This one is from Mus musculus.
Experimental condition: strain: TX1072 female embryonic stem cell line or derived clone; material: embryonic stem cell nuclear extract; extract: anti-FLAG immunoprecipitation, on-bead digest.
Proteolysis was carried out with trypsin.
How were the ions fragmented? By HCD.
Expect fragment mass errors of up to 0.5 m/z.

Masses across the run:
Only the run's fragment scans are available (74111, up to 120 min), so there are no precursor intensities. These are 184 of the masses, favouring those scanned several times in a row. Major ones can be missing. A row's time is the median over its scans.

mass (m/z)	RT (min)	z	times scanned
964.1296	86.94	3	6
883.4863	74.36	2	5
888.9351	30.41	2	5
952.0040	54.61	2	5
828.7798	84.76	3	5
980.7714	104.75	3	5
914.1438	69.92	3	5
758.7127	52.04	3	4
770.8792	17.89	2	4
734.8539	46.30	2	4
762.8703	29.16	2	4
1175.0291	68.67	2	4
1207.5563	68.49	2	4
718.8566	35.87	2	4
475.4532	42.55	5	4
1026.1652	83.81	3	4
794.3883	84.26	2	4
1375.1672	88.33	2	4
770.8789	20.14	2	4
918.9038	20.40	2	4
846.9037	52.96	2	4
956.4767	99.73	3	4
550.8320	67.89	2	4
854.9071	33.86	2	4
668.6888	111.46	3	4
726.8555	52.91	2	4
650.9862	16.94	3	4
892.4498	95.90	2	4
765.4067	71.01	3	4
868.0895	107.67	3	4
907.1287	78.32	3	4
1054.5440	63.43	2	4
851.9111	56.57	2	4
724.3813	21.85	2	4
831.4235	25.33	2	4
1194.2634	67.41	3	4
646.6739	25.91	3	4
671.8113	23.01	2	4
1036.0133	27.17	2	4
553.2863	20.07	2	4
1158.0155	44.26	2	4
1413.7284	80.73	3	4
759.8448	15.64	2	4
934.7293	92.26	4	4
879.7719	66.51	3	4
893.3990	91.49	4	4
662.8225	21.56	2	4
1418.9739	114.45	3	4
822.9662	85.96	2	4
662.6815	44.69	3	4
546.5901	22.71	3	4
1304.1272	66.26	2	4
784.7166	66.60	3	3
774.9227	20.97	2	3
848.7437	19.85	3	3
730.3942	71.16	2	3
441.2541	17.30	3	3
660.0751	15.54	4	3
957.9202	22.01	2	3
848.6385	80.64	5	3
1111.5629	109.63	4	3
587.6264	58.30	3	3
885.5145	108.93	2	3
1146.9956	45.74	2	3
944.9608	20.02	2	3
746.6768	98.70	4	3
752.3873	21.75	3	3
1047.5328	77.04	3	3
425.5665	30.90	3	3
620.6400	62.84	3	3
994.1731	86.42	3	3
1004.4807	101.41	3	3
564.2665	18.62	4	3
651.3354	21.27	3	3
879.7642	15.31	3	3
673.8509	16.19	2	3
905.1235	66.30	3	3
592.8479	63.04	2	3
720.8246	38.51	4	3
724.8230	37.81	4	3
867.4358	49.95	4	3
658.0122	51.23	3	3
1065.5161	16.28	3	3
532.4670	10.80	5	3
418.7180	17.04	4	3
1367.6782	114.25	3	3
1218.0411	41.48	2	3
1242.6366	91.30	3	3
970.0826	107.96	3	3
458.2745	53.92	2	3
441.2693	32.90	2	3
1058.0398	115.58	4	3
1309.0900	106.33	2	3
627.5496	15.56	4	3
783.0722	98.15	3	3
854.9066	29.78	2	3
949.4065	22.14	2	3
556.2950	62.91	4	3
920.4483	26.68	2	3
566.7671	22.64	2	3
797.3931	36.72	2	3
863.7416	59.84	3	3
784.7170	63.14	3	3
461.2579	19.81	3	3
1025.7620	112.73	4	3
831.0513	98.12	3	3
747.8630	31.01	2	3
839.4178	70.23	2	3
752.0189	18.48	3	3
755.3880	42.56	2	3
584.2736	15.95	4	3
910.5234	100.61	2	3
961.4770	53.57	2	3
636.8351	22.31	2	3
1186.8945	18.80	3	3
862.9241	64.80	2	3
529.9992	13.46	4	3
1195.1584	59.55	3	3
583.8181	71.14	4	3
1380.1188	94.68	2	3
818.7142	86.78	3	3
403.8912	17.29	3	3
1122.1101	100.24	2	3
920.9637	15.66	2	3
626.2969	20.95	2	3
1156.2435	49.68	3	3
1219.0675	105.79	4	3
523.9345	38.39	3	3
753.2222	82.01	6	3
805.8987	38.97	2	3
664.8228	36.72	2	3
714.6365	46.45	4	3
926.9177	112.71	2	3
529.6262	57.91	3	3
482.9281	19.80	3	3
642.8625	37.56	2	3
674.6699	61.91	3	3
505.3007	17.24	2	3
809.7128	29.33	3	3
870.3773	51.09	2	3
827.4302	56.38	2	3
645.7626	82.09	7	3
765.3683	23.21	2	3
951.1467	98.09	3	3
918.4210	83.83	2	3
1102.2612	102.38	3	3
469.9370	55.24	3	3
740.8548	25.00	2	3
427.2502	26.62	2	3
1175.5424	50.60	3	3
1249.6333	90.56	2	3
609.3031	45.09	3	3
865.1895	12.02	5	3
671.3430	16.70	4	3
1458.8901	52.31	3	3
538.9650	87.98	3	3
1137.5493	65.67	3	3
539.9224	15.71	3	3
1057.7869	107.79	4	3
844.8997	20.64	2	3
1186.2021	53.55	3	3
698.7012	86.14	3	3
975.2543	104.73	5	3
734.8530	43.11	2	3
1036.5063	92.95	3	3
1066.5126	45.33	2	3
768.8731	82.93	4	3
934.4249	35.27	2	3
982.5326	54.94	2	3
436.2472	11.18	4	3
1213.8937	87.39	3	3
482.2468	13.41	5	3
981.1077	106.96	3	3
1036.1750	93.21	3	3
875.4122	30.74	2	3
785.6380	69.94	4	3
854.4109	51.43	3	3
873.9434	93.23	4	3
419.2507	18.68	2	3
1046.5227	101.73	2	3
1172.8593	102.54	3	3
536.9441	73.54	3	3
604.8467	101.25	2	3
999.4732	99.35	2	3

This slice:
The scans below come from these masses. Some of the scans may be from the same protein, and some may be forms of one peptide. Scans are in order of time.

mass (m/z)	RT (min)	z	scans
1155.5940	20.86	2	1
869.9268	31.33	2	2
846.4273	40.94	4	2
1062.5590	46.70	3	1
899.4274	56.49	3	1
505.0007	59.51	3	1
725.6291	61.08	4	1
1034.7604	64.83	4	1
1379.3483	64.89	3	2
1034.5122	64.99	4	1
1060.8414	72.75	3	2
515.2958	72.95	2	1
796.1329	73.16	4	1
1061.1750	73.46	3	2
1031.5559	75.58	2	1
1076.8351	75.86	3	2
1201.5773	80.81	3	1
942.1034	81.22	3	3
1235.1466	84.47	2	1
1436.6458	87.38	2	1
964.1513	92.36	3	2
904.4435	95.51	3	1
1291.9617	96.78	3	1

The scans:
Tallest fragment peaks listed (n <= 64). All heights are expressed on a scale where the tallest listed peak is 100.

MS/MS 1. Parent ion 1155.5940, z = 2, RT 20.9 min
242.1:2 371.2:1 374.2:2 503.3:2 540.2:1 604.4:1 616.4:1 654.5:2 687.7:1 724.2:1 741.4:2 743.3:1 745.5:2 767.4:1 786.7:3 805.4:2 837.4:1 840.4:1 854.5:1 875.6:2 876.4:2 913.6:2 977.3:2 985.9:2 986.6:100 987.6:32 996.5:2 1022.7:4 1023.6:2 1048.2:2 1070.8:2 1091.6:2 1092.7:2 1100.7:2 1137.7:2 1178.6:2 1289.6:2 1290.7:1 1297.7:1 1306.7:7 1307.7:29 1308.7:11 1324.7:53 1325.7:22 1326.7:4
Best candidate: no peptide assigned

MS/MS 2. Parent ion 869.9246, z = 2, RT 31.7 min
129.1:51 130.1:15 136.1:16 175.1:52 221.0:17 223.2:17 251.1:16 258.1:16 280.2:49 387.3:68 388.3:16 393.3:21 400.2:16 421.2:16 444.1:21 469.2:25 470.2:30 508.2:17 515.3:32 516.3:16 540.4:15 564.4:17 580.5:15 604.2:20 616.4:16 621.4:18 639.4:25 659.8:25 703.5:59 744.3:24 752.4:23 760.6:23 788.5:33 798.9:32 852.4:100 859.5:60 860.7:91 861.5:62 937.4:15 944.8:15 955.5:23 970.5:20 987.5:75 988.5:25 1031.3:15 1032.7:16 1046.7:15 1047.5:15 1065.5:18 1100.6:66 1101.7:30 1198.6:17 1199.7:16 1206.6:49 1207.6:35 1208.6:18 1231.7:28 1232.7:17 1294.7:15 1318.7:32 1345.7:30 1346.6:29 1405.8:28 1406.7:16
Best candidate: YGISSMIQSQEKPDR, high
Source protein: Aspartate--tRNA ligase, cytoplasmic (Dars1, Q922B2)
Peak assignments: {"175.1": "y1", "387.3": "y3", "515.3": "y4", "859.5": "y7", "987.5": "y8", "1100.6": "y9", "1231.7": "y10", "616.4": "y10^2", "1318.7": "y11", "659.8": "y11^2", "1405.8": "y12", "703.5": "y12^2", "788.5": "y14^2", "221.0": "b2", "421.2": "b4", "508.2": "b5", "639.4": "b6", "752.4": "b7", "970.5": "y8-NH3", "621.4": "b6-H2O", "1206.6": "b11-H2O", "393.3": "a4", "860.7": "p-H2O^2", "388.3": "y3+i", "988.5": "y8+i", "1101.7": "y9+i", "1207.6": "b11-H2O+i", "1232.7": "y10+i", "1406.7": "y12+i"}

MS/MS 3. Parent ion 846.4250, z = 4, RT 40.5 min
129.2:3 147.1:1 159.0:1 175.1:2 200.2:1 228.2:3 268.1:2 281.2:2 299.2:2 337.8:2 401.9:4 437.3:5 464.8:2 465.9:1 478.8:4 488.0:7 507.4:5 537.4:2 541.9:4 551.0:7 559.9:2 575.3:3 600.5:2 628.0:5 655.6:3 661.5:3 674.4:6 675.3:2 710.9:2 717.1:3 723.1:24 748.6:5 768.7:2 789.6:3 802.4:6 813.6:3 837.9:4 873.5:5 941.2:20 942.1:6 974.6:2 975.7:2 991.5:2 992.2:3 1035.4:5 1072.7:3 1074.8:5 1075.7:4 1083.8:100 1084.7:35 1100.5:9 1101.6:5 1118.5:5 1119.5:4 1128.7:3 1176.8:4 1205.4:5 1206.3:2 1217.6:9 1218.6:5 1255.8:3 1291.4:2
Best candidate: RTDMAVQATGSVPSTPVAHRGPSSGLNTPGMFR, fairly high
Source protein: Nuclear distribution protein nudE homolog 1 (Nde1, Q9CZA6)
Peak assignments: {"175.1": "y1", "941.2": "y18^2", "1083.8": "y21^2", "723.1": "y21^3", "1176.8": "y23^2", "1255.8": "y25^2", "575.3": "b5", "674.4": "b6", "337.8": "b6^2", "802.4": "b7", "401.9": "b7^2", "873.5": "b8", "437.3": "b8^2", "1118.5": "b11", "559.9": "b11^2", "1217.6": "b12", "129.2": "a1", "675.3": "b6+i", "1119.5": "b11+i", "1218.6": "b12+i"}

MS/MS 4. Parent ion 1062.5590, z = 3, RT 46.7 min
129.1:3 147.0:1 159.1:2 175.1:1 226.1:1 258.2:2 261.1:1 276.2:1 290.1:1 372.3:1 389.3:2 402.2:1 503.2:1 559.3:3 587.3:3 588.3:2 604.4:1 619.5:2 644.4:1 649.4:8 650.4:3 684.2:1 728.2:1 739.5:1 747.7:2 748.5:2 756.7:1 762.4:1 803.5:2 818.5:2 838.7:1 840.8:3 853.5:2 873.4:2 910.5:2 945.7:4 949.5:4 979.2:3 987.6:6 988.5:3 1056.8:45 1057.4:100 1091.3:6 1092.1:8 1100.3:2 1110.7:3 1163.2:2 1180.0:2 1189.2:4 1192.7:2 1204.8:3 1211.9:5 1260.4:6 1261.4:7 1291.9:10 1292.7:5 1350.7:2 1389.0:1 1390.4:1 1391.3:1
Best candidate: QPALGHPGQRPDKEPNLAYEPQLPYIEK, fairly high
Source protein: Tight junction protein 1 (Tjp1, P39447)
Peak assignments: {"389.3": "y3", "649.4": "y5", "987.6": "y8", "1291.9": "y22^2", "129.1": "y1-H2O", "587.3": "b6-NH3", "1056.8": "p-H2O^3", "588.3": "b6-NH3+i", "650.4": "y5+i", "988.5": "y8+i"}

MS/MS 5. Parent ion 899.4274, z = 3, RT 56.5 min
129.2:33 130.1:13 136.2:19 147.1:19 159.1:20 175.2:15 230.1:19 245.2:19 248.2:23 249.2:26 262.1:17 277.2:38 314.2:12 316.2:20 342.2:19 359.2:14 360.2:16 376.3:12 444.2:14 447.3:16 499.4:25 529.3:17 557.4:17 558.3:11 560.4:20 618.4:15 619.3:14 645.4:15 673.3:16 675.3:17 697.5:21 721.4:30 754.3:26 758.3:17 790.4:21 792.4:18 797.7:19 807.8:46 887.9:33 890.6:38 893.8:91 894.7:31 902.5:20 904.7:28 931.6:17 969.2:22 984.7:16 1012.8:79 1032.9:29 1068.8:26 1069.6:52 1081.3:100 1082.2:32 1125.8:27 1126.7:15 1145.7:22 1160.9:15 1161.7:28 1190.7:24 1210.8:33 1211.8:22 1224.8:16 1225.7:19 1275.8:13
Best candidate: FEMQHSEGYRQISALEDDLAQTK, high
Source protein: Nuclear distribution protein nudE homolog 1 (Nde1, Q9CZA6)
Peak assignments: {"147.1": "y1", "248.2": "y2", "376.3": "y3", "447.3": "y4", "560.4": "y5", "675.3": "y6", "790.4": "y7", "1190.7": "y11", "904.7": "y16^2", "969.2": "y17^2", "1012.8": "y18^2", "1081.3": "y19^2", "721.4": "y19^3", "1210.8": "y21^2", "807.8": "y21^3", "277.2": "b2", "673.3": "b5", "697.5": "b11^2", "754.3": "b12^2", "797.7": "b13^2", "1125.8": "b19^2", "1275.8": "b22^2", "129.2": "y1-H2O", "230.1": "y2-H2O", "359.2": "y3-NH3", "902.5": "y8-NH3", "249.2": "a2", "893.8": "p-H2O^3", "136.2": "immonium Y"}

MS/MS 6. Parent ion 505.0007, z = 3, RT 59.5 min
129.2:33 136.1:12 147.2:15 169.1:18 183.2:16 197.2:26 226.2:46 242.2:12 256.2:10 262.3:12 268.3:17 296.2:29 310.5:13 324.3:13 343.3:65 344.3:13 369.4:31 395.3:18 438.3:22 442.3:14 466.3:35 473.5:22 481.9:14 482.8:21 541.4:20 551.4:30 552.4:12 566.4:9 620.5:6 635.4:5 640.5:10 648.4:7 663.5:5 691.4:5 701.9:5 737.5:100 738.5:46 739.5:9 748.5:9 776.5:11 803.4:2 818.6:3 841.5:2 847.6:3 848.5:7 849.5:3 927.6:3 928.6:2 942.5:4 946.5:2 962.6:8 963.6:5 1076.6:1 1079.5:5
Best candidate: IKVPIPQPVVVPVK, high
Source protein: MKIAA0044 protein (Ppp2r5c, Q6ZQK4)
Peak assignments: {"147.2": "y1", "343.3": "y3", "442.3": "y4", "541.4": "y5", "640.5": "y6", "737.5": "y7", "369.4": "y7^2", "962.6": "y9", "481.9": "y9^2", "242.2": "b2", "438.3": "b4", "551.4": "b5", "648.4": "b6", "776.5": "b7", "129.2": "y1-H2O", "848.5": "y8-NH3", "324.3": "b3-NH3", "620.5": "a6", "552.4": "b5+i", "738.5": "y7+i", "849.5": "y8-NH3+i", "963.6": "y9+i"}

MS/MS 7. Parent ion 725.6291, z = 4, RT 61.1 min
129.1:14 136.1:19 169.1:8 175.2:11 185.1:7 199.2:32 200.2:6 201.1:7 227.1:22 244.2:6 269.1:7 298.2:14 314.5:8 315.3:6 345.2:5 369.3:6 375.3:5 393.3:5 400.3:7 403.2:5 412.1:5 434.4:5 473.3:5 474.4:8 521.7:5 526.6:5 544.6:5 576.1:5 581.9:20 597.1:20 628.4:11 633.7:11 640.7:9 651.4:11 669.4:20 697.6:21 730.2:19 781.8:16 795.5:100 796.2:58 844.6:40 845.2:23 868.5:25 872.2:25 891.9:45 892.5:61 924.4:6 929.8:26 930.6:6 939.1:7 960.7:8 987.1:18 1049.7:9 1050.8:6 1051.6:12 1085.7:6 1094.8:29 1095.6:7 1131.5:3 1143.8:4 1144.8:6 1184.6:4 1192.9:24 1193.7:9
Best candidate: LLAAFPVSKDDAPERLYVDSTHELGR, high
Source protein: Pleckstrin homology domain containing, family G (with RhoGef domain) member 1 (Plekhg1, A0A5F8MPP0)
Peak assignments: {"175.2": "y1", "345.2": "y3", "474.4": "y4", "872.2": "y15^2", "581.9": "y15^3", "987.1": "y17^2", "1192.9": "y21^2", "795.5": "y21^3", "844.6": "y22^3", "868.5": "y23^3", "891.9": "y24^3", "227.1": "b2", "298.2": "b3", "369.3": "b4", "521.7": "b10^2", "199.2": "a2", "730.2": "y19^3 or b20^3", "929.8": "y16^2 or y25^3", "1094.8": "y19^2 or b20^2", "136.1": "immonium Y"}

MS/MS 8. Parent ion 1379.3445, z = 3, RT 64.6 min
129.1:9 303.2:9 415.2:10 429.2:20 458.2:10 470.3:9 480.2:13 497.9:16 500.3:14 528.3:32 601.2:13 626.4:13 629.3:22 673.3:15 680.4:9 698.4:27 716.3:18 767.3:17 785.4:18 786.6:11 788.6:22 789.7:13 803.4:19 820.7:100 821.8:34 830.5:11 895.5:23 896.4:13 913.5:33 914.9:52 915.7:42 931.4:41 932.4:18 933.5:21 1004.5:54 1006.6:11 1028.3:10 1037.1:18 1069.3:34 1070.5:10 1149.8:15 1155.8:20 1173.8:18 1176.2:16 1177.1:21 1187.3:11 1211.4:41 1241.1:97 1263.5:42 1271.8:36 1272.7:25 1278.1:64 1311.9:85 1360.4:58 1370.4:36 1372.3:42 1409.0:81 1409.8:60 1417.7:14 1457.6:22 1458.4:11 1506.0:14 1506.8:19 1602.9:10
Best candidate: ALDEVTSSQPPPPPPPPPPTQEAQETTPSLDEELSKEAK at M+1, low; or ALDEVTSSQPPPPPPPPPPTQEAQ[+0.9840]ETTPSLDEELSKEAK, very low; or ALDEVTSSQPPPPPPPPPPTQ[+0.9840]EAQETTPSLDEELSKEAK, very low
Source protein: Drebrin (Dbn1, Q9QXS6)
Peak assignments (top candidate): {"933.5": "y8", "673.3": "y12^2", "1263.5": "y23^2", "1311.9": "y24^2", "1360.4": "y25^2", "1409.0": "y26^2", "1457.6": "y27^2", "1506.0": "y28^2", "1004.5": "y28^3", "1602.9": "y30^2", "1069.3": "y30^3", "429.2": "b4", "528.3": "b5", "629.3": "b6", "716.3": "b7", "803.4": "b8", "931.4": "b9", "1028.3": "b10", "129.1": "y1-H2O", "458.2": "y4-NH3", "698.4": "b7-H2O", "785.4": "b8-H2O", "913.5": "b9-H2O", "500.3": "a5", "932.4": "b9+i"}

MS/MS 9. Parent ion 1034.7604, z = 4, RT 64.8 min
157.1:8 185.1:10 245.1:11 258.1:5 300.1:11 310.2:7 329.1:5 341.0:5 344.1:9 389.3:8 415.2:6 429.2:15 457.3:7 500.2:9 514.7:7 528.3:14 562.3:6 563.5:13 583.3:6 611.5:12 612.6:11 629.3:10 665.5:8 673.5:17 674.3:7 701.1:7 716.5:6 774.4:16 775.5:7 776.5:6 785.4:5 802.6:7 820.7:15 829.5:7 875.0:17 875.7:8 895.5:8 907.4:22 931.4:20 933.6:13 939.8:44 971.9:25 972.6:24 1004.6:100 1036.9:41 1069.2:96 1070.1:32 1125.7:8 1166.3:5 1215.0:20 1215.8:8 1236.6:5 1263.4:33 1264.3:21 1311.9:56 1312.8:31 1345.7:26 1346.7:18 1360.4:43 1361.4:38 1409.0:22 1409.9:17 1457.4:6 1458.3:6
Best candidate: ALDEVTSSQPPPPPPPPPPTQEAQETTPSLDEELSKEAK at M+1, low; or ALDEVTSSQPPPPPPPPPPTQ[+0.9840]EAQETTPSLDEELSKEAK, very low; or ALDEVTSSQPPPPPPPPPPTQEAQ[+0.9840]ETTPSLDEELSKEAK, very low
Source protein: Drebrin (Dbn1, Q9QXS6)
Peak assignments (top candidate): {"562.3": "y5", "933.6": "y8", "1345.7": "y12", "673.5": "y12^2", "774.4": "y14^2", "1215.0": "y22^2", "1263.4": "y23^2", "1311.9": "y24^2", "875.0": "y24^3", "1360.4": "y25^2", "907.4": "y25^3", "1409.0": "y26^2", "939.8": "y26^3", "1457.4": "y27^2", "971.9": "y27^3", "1004.6": "y28^3", "1036.9": "y29^3", "1069.2": "y30^3", "1236.6": "y35^3", "185.1": "b2", "300.1": "b3", "429.2": "b4", "528.3": "b5", "629.3": "b6", "716.5": "b7", "931.4": "b9", "1125.7": "b11", "563.5": "b11^2", "329.1": "y3-H2O", "457.3": "y4-H2O", "785.4": "b8-H2O", "157.1": "a2", "500.2": "a5", "1346.7": "y12+i"}

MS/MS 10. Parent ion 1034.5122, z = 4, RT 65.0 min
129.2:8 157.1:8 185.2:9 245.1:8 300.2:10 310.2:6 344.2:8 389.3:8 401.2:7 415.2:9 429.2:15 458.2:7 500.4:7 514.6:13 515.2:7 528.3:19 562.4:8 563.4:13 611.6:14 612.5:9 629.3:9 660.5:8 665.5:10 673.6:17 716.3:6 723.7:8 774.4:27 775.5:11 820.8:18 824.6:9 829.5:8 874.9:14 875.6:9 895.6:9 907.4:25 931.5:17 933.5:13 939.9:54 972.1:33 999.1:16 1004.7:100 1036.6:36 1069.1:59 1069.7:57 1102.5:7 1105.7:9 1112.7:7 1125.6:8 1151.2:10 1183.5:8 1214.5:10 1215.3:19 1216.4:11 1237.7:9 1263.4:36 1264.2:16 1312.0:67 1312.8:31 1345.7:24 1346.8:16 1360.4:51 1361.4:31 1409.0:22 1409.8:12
Best candidate: ALDEVTSSQPPPPPPPPPPTQEAQETTPSLDEELSKEAK, high
Source protein: Drebrin (Dbn1, Q9QXS6)
Peak assignments: {"562.4": "y5", "933.5": "y8", "1345.7": "y12", "673.6": "y12^2", "774.4": "y14^2", "1214.5": "y22^2", "1263.4": "y23^2", "1312.0": "y24^2", "874.9": "y24^3", "1360.4": "y25^2", "907.4": "y25^3", "1409.0": "y26^2", "939.9": "y26^3", "972.1": "y27^3", "1036.6": "y29^3", "1069.1": "y30^3", "185.2": "b2", "300.2": "b3", "429.2": "b4", "528.3": "b5", "629.3": "b6", "716.3": "b7", "931.5": "b9", "1125.6": "b11", "563.4": "b11^2", "660.5": "b13^2", "129.2": "y1-H2O", "458.2": "y4-NH3", "157.1": "a2", "401.2": "a4", "500.4": "a5", "1346.8": "y12+i"}

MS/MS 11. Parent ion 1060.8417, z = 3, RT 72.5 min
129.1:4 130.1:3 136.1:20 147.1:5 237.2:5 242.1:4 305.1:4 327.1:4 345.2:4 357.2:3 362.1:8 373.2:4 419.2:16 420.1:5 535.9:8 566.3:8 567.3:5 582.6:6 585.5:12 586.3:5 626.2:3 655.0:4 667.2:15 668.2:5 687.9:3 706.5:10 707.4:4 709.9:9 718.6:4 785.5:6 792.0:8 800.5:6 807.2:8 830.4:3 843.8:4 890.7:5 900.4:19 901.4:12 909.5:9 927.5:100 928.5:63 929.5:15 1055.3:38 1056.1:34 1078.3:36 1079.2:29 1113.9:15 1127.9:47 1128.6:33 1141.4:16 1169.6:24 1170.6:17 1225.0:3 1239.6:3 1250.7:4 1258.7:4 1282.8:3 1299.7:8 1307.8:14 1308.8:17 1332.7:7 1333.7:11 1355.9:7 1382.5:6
Best candidate: ISRVEAEDLGVYYCFQGSHVPYTFGGGTK, high
Source protein: a variant or close relative of IgE L chain kappa (A0A0D5ZY64)
Peak assignments: {"147.1": "y1", "305.1": "y3", "362.1": "y4", "419.2": "y5", "566.3": "y6", "830.4": "y8", "927.5": "y9", "1250.7": "y12", "1307.8": "y13", "792.0": "y15^2", "1141.4": "y21^2", "357.2": "b3", "785.5": "b7", "900.4": "b8", "535.9": "b10^2", "1169.6": "b11", "585.5": "b11^2", "1332.7": "b12", "1078.3": "b19^2", "1127.9": "b20^2", "129.1": "y1-H2O", "345.2": "y4-NH3", "667.2": "y7 or b12^2", "909.5": "y9-H2O or y25^3", "136.1": "immonium Y", "420.1": "y5+i", "901.4": "b8+i", "928.5": "y9+i", "1170.6": "b11+i"}

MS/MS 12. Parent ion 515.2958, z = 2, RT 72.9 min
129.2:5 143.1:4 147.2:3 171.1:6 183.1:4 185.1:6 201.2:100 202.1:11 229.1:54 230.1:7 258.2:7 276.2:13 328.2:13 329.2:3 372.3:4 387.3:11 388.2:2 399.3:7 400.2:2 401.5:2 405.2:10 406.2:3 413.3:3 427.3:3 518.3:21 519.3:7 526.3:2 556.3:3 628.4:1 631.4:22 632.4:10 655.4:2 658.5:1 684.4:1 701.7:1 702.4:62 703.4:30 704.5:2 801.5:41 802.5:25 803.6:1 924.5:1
Best candidate: DLVAILEEK, high
Source protein: Pleckstrin homology domain containing, family G (with RhoGef domain) member 1 (Plekhg1, A0A5F8MPP0)
Peak assignments: {"147.2": "y1", "276.2": "y2", "405.2": "y3", "518.3": "y4", "631.4": "y5", "702.4": "y6", "801.5": "y7", "229.1": "b2", "328.2": "b3", "399.3": "b4", "129.2": "y1-H2O", "258.2": "y2-H2O", "387.3": "y3-H2O", "684.4": "y6-H2O", "201.2": "a2", "400.2": "b4+i", "406.2": "y3+i", "519.3": "y4+i", "632.4": "y5+i", "703.4": "y6+i", "802.5": "y7+i"}

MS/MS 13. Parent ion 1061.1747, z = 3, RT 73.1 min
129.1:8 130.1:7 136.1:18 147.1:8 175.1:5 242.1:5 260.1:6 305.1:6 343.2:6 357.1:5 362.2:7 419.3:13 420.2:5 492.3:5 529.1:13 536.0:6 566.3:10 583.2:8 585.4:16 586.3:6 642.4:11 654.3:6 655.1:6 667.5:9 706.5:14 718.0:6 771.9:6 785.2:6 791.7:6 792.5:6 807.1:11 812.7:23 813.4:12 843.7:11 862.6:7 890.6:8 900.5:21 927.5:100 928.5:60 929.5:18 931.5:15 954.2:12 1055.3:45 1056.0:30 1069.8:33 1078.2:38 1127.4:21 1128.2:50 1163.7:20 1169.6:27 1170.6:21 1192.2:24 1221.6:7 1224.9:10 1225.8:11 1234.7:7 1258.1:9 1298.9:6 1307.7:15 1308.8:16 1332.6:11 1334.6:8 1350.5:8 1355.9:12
Best candidate: ISRVEAEDLGVYYCFQGSHVPYTFGGGTK at M+1, fairly high
Source protein: a variant or close relative of IgE L chain kappa (A0A0D5ZY64)
Peak assignments: {"147.1": "y1", "362.2": "y4", "419.3": "y5", "566.3": "y6", "667.5": "y7", "927.5": "y9", "1163.7": "y11", "1307.7": "y13", "654.3": "y13^2", "843.7": "y16^2", "1056.0": "y19^2", "1298.9": "y24^2", "585.4": "b5", "900.5": "b8", "536.0": "b10^2", "1169.6": "b11", "1332.6": "b12", "1078.2": "b19^2", "129.1": "y1-H2O", "1055.3": "p-H2O^3", "136.1": "immonium Y", "586.3": "b5+i", "928.5": "y9+i", "1170.6": "b11+i"}

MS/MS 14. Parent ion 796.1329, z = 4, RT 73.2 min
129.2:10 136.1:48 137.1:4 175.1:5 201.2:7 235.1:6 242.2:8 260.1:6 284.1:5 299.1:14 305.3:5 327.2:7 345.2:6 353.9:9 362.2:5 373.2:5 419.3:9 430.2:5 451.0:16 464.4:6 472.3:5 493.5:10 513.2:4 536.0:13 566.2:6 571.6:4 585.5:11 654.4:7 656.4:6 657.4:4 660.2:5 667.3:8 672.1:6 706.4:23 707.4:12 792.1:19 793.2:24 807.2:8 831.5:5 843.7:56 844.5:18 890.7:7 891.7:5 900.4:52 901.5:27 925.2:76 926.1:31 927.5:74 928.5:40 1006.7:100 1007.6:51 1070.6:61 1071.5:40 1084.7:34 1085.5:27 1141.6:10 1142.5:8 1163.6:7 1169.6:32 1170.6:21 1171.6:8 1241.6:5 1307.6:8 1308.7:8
Best candidate: ISRVEAEDLGVYYCFQGSHVPYTFGGGTK at M+1, fairly high
Source protein: a variant or close relative of IgE L chain kappa (A0A0D5ZY64)
Peak assignments: {"305.3": "y3", "362.2": "y4", "419.3": "y5", "566.2": "y6", "667.3": "y7", "927.5": "y9", "464.4": "y9^2", "1163.6": "y11", "1307.6": "y13", "654.4": "y13^2", "792.1": "y15^2", "843.7": "y16^2", "925.2": "y17^2", "1006.7": "y18^2", "1084.7": "y20^2", "201.2": "b2", "656.4": "b6", "900.4": "b8", "451.0": "b8^2", "1070.6": "b10", "536.0": "b10^2", "1169.6": "b11", "129.2": "y1-H2O", "345.2": "y4-NH3", "585.5": "b11^2 or b5", "136.1": "immonium Y", "901.5": "b8+i", "928.5": "y9+i", "1071.5": "b10+i", "1170.6": "b11+i"}

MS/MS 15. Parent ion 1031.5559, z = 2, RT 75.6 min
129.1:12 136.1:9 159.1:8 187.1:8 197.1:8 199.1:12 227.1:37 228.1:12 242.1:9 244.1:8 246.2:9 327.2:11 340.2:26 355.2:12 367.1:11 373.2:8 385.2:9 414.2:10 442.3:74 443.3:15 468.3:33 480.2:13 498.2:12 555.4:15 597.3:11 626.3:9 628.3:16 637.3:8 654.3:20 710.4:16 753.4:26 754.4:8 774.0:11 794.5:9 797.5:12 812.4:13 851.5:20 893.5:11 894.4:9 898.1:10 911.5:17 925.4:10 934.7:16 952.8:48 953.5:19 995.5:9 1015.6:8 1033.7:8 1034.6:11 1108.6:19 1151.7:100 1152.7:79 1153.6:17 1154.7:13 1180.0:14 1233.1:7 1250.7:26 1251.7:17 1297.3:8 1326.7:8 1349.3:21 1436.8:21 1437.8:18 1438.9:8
Best candidate: SAPELQGEVPEQELLPVVK, high
Source protein: Centromere-associated protein E (Cenpe, E9QKK1)
Peak assignments: {"246.2": "y2", "442.3": "y4", "555.4": "y5", "797.5": "y7", "1151.7": "y10", "1250.7": "y11", "1436.8": "y13", "952.8": "y17^2", "159.1": "b2", "385.2": "b4", "498.2": "b5", "626.3": "b6", "812.4": "b8", "911.5": "b9", "129.1": "y1-H2O", "327.2": "y3-H2O", "367.1": "b4-H2O", "480.2": "b5-H2O", "794.5": "b8-H2O", "893.5": "b9-H2O", "443.3": "y4+i", "1152.7": "y10+i", "1251.7": "y11+i", "1437.8": "y13+i"}

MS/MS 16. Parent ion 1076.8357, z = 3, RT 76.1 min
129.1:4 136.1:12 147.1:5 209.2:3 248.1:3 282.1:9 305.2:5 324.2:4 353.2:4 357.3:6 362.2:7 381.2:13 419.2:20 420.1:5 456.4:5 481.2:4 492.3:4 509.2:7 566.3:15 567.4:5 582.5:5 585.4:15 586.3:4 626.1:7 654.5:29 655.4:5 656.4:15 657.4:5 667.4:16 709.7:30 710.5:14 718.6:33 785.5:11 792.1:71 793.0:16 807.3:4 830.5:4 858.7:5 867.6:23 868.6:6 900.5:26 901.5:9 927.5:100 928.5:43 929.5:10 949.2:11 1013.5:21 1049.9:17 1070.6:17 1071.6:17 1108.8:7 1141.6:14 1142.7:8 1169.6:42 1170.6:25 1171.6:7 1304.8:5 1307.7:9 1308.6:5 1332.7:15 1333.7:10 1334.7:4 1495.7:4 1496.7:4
Best candidate: ISRVEAEDLGVYYCFQGSHFPYTFGGGTK, fairly high
Source protein: a variant or close relative of IgE L chain kappa (A0A0D5ZY64)
Peak assignments: {"147.1": "y1", "248.1": "y2", "305.2": "y3", "362.2": "y4", "419.2": "y5", "566.3": "y6", "667.4": "y7", "830.5": "y8", "927.5": "y9", "867.6": "y16^2", "949.2": "y17^2", "1108.8": "y20^2", "357.3": "b3", "456.4": "b4", "585.4": "b5", "656.4": "b6", "785.5": "b7", "900.5": "b8", "1013.5": "b9", "1070.6": "b10", "1169.6": "b11", "1332.7": "b12", "1495.7": "b13", "129.1": "y1-H2O", "1141.6": "a11", "1304.8": "a12", "136.1": "immonium Y", "420.1": "y5+i", "586.3": "b5+i", "657.4": "b6+i", "901.5": "b8+i", "928.5": "y9+i", "1170.6": "b11+i", "1333.7": "b12+i", "1496.7": "b13+i"}

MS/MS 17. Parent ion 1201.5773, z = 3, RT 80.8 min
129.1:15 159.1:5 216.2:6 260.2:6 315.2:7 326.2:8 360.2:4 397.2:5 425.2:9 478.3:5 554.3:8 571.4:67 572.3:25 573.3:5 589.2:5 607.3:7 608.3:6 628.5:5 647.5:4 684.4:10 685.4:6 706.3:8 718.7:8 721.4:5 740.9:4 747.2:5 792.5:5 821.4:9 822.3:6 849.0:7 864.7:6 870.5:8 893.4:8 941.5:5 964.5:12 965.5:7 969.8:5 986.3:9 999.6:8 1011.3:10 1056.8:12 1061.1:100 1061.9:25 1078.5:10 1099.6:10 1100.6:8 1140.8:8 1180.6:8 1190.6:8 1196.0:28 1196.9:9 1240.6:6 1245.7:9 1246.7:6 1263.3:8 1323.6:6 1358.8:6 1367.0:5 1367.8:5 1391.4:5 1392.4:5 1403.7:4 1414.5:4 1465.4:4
Best candidate: MSMKEVDEQMLNVQNKNSSYFVEWIPNNVK at M+1, fairly high
Source protein: Tubulin beta-5 chain (Tubb5, P99024) (or a close relative)
Peak assignments: {"360.2": "y3", "571.4": "y5", "684.4": "y6", "870.5": "y7", "999.6": "y8", "1245.7": "y10", "849.0": "y14^2", "1140.8": "y19^2", "1391.4": "y23^2", "478.3": "b4", "607.3": "b5", "706.3": "b6", "821.4": "b7", "1078.5": "b9", "129.1": "y1-H2O", "554.3": "y5-NH3", "589.2": "b5-H2O", "159.1": "immonium W", "572.3": "y5+i", "822.3": "b7+i", "1246.7": "y10+i"}

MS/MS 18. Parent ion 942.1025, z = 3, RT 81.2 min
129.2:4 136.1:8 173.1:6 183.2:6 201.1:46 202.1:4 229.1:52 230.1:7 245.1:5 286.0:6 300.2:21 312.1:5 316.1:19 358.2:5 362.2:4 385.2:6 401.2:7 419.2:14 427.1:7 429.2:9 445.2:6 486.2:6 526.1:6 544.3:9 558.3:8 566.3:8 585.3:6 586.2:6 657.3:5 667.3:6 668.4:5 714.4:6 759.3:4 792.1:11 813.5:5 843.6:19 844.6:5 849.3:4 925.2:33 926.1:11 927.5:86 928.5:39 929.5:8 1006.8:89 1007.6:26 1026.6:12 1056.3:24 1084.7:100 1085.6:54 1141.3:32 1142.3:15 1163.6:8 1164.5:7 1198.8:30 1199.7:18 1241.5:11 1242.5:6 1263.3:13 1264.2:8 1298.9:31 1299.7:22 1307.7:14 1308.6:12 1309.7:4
Relative to scan 11, this peptide measures about 356.22 Da lighter. Recurring here: scan 11's y4, y5, y6, y9, y13, y15^2 and y21^2. Moved by the same mass: scan 11's b7 to 429.2 (b4 here), b8 to 544.3 (b5 here), b11 to 813.5 (b8 here).
Best candidate: VEAEDLGVYYCFQGSHVPYTFGGGTK, high
Source protein: a variant or close relative of IgE L chain kappa (A0A0D5ZY64)
Peak assignments: {"362.2": "y4", "419.2": "y5", "566.3": "y6", "667.3": "y7", "927.5": "y9", "1026.6": "y10", "1163.6": "y11", "1307.7": "y13", "792.1": "y15^2", "843.6": "y16^2", "925.2": "y17^2", "1006.8": "y18^2", "1056.3": "y19^2", "1084.7": "y20^2", "1141.3": "y21^2", "1198.8": "y22^2", "1263.3": "y23^2", "1298.9": "y24^2", "229.1": "b2", "300.2": "b3", "429.2": "b4", "544.3": "b5", "657.3": "b6", "714.4": "b7", "813.5": "b8", "759.3": "b13^2", "129.2": "y1-H2O", "526.1": "b5-H2O", "201.1": "a2", "136.1": "immonium Y", "928.5": "y9+i", "1164.5": "y11+i", "1308.6": "y13+i"}

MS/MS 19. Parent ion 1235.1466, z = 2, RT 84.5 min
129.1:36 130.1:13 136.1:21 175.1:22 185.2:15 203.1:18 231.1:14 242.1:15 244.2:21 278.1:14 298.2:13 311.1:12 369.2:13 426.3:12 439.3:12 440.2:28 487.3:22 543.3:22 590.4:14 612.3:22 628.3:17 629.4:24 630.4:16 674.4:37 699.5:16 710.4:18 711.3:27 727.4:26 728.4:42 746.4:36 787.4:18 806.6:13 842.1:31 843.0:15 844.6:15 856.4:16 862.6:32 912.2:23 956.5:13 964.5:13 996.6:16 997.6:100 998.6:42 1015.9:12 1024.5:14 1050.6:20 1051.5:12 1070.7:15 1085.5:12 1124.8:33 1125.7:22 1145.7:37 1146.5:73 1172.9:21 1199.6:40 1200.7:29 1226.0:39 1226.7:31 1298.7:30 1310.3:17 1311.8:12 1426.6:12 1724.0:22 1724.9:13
Best candidate: QLSGACSVPSLQVSDPLLGSVQQR, high
Source protein: Pleckstrin homology domain containing, family G (with RhoGef domain) member 1 (Plekhg1, A0A5F8MPP0)
Peak assignments: {"175.1": "y1", "674.4": "y6", "787.4": "y7", "997.6": "y9", "1199.6": "y11", "1298.7": "y12", "1426.6": "y13", "1724.0": "y16", "862.6": "y16^2", "912.2": "y17^2", "242.1": "b2", "746.4": "b8", "311.1": "b3-H2O", "369.2": "b4-NH3", "439.3": "b5-H2O", "440.2": "b5-NH3", "543.3": "b6-NH3", "629.4": "b7-H2O", "728.4": "b8-H2O", "1226.0": "p-H2O^2", "998.6": "y9+i", "1200.7": "y11+i", "1724.9": "y16+i"}

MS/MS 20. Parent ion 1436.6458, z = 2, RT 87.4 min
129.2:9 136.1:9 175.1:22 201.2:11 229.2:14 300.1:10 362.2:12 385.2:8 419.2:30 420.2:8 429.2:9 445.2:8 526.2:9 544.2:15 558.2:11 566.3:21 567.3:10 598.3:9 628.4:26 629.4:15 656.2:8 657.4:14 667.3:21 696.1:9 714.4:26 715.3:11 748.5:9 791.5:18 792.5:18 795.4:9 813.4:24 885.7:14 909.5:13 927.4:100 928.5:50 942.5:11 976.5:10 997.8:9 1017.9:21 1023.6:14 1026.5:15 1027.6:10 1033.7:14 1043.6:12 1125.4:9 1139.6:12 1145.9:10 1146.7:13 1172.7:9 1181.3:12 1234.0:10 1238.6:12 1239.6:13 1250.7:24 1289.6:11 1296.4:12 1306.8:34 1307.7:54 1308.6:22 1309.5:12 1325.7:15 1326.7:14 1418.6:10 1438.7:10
Against scan 16, the neutral mass is about 356.21 Da lighter. The peaks in common include that scan's y4, y5, y6, y7 and y9. Shifted by that mass: scan 16's b5 to 229.2 (b2 here), b6 to 300.1 (b3 here), b7 to 429.2 (b4 here), b8 to 544.2 (b5 here), b9 to 657.4 (b6 here).
Best candidate: VEAEDLGVYYCFQGSHFPYTFGGGTK, high
Source protein: a variant or close relative of IgE L chain kappa (A0A0D5ZY64)
Peak assignments: {"362.2": "y4", "419.2": "y5", "566.3": "y6", "667.3": "y7", "927.4": "y9", "229.2": "b2", "300.1": "b3", "429.2": "b4", "544.2": "b5", "657.4": "b6", "714.4": "b7", "813.4": "b8", "976.5": "b9", "1139.6": "b10", "129.2": "y1-H2O", "909.5": "y9-H2O", "526.2": "b5-H2O", "795.4": "b8-H2O", "201.2": "a2", "136.1": "immonium Y", "420.2": "y5+i", "567.3": "y6+i", "715.3": "b7+i", "928.5": "y9+i"}

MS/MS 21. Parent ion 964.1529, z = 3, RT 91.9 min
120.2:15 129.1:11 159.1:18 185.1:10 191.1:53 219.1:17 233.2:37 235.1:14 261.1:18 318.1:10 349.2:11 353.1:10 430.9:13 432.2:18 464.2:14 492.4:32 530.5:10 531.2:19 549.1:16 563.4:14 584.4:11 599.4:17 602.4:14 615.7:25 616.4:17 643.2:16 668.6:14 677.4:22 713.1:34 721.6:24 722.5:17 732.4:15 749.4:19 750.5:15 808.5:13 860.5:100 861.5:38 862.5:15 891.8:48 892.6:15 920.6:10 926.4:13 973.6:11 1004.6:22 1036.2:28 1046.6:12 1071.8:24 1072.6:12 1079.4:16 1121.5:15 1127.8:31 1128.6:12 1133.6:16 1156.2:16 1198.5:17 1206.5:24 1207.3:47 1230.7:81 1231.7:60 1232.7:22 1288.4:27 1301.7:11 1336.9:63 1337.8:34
Best candidate: AFPYGNVAFPHLTSSAPSWPSLVDTTK, high
Source protein: Pre-mRNA 3'-end-processing factor FIP1 (Fip1l1, Q9D824)
Peak assignments: {"349.2": "y3", "464.2": "y4", "563.4": "y5", "860.5": "y8", "430.9": "y8^2", "1046.6": "y9", "1133.6": "y10", "1230.7": "y11", "1301.7": "y12", "1036.2": "y19^2", "1071.8": "y20^2", "1121.5": "y21^2", "1206.5": "y23^2", "1288.4": "y24^2", "1336.9": "y25^2", "891.8": "y25^3", "219.1": "b2", "749.4": "b7", "129.1": "y1-H2O", "732.4": "b7-NH3", "191.1": "a2", "120.2": "immonium F", "159.1": "immonium W", "861.5": "y8+i", "1231.7": "y11+i"}

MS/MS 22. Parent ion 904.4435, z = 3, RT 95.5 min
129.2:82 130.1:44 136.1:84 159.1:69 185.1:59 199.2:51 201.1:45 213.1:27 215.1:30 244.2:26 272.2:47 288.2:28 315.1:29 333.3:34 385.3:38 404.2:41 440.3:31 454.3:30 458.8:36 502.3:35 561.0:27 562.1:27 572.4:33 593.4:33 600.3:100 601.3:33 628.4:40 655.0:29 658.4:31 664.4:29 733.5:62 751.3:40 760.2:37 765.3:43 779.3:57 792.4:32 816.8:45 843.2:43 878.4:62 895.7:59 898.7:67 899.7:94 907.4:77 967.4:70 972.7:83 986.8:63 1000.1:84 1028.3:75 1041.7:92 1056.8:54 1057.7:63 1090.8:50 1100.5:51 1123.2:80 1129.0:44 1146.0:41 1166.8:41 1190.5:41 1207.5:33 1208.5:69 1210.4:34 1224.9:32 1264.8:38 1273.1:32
Best candidate: DLREQHHSFWEFAEWIPVAWK, high
Source protein: General transcription factor 3C polypeptide 2 (Gtf3c2, Q8BL74)
Peak assignments: {"333.3": "y2", "404.2": "y3", "600.3": "y5", "899.7": "y7", "1028.3": "y8", "967.4": "y15^2", "385.3": "b3", "779.3": "b6", "458.8": "b7^2", "502.3": "b8^2", "1000.1": "b15^2", "1056.8": "b16^2", "1190.5": "b19^2", "315.1": "y2-H2O", "201.1": "a2", "733.5": "b11^2 or y17^3", "159.1": "immonium W", "601.3": "y5+i"}

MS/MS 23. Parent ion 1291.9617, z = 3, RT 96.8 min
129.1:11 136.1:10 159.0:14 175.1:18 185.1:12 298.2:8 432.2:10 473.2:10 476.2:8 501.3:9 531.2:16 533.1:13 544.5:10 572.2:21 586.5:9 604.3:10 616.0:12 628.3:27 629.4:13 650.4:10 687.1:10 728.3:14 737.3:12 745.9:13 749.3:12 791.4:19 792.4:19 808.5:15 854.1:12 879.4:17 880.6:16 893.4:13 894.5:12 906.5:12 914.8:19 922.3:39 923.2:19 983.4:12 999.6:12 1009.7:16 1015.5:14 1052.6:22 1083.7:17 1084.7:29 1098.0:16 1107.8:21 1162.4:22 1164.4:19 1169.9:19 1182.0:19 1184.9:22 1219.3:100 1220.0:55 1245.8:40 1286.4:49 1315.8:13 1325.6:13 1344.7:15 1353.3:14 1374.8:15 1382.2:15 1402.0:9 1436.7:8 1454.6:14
Best candidate: AFPYGNVAFPHLTSSAPSWPSLVDTTKQWDYYAR at M+1, low; or AFPYGNVAFPHLTSSAPSWPSLVDTTKQ[+0.9840]WDYYAR, very low
Deamidation and a 13C precursor both add about 1 Da.
Source protein: Pre-mRNA 3'-end-processing factor FIP1 (Fip1l1, Q9D824), if the peptide is right
Peak assignments (top candidate): {"175.1": "y1", "572.2": "y4", "687.1": "y5", "501.3": "y7^2", "616.0": "y9^2", "791.4": "y20^3", "1219.3": "y32^3", "650.4": "b6", "749.3": "b7", "879.4": "b17^2", "1164.4": "b22^2", "1436.7": "b27^2", "983.4": "y7-H2O", "298.2": "b3-H2O", "792.4": "a8", "136.1": "immonium Y", "159.0": "immonium W"}

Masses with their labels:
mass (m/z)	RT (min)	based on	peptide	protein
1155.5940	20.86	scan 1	unknown	-
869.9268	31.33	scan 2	YGISSMIQSQEKPDR	Dars1
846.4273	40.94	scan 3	RTDMAVQATGSVPSTPVAHRGPSSGLNTPGMFR	Nde1
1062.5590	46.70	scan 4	QPALGHPGQRPDKEPNLAYEPQLPYIEK	Tjp1
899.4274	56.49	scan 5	FEMQHSEGYRQISALEDDLAQTK	Nde1
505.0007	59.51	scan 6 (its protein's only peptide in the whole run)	IKVPIPQPVVVPVK	Ppp2r5c (rests on one peptide)
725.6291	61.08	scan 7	LLAAFPVSKDDAPERLYVDSTHELGR	Plekhg1
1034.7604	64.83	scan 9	ALDEVTSSQPPPPPPPPPPTQEAQETTPSLDEELSKEAK at M+1 (modification uncertain)	Dbn1
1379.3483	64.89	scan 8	ALDEVTSSQPPPPPPPPPPTQEAQETTPSLDEELSKEAK at M+1 (modification uncertain)	Dbn1
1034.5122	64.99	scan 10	ALDEVTSSQPPPPPPPPPPTQEAQETTPSLDEELSKEAK	Dbn1
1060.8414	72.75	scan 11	ISRVEAEDLGVYYCFQGSHVPYTFGGGTK	a variant or close relative of IgE L chain kappa (A0A0D5ZY64)
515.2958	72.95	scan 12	DLVAILEEK	Plekhg1
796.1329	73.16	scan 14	ISRVEAEDLGVYYCFQGSHVPYTFGGGTK at M+1	a variant or close relative of IgE L chain kappa (A0A0D5ZY64)
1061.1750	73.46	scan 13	ISRVEAEDLGVYYCFQGSHVPYTFGGGTK at M+1	a variant or close relative of IgE L chain kappa (A0A0D5ZY64)
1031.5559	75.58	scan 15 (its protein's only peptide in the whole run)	SAPELQGEVPEQELLPVVK	Cenpe (rests on one peptide)
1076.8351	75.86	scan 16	ISRVEAEDLGVYYCFQGSHFPYTFGGGTK	a variant or close relative of IgE L chain kappa (A0A0D5ZY64)
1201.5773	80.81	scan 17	MSMKEVDEQMLNVQNKNSSYFVEWIPNNVK at M+1	Tubb5 (or a close relative)
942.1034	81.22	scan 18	VEAEDLGVYYCFQGSHVPYTFGGGTK	a variant or close relative of IgE L chain kappa (A0A0D5ZY64)
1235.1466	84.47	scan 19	QLSGACSVPSLQVSDPLLGSVQQR	Plekhg1
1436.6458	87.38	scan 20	VEAEDLGVYYCFQGSHFPYTFGGGTK	a variant or close relative of IgE L chain kappa (A0A0D5ZY64)
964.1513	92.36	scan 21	AFPYGNVAFPHLTSSAPSWPSLVDTTK	Fip1l1
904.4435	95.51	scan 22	DLREQHHSFWEFAEWIPVAWK	Gtf3c2
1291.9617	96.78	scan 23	AFPYGNVAFPHLTSSAPSWPSLVDTTKQWDYYAR at M+1 (uncertain)	Fip1l1, if the peptide is right

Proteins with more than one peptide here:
- Scans 3 and 5: 2 peptides of Nuclear distribution protein nudE homolog 1 (Nde1, Q9CZA6). These scans cover residues 82-104 and 201-233 of its 344 residues.
- Scans 7, 12 and 19: 3 peptides of Pleckstrin homology domain containing, family G (with RhoGef domain) member 1 (Plekhg1, A0A5F8MPP0). These scans cover residues 942-967, 1100-1108 and 1207-1230 of its 1465 residues.
- Scans 11, 13, 14, 16, 18 and 20: 4 peptides of IgE L chain kappa (A0A0D5ZY64) or of its close relatives.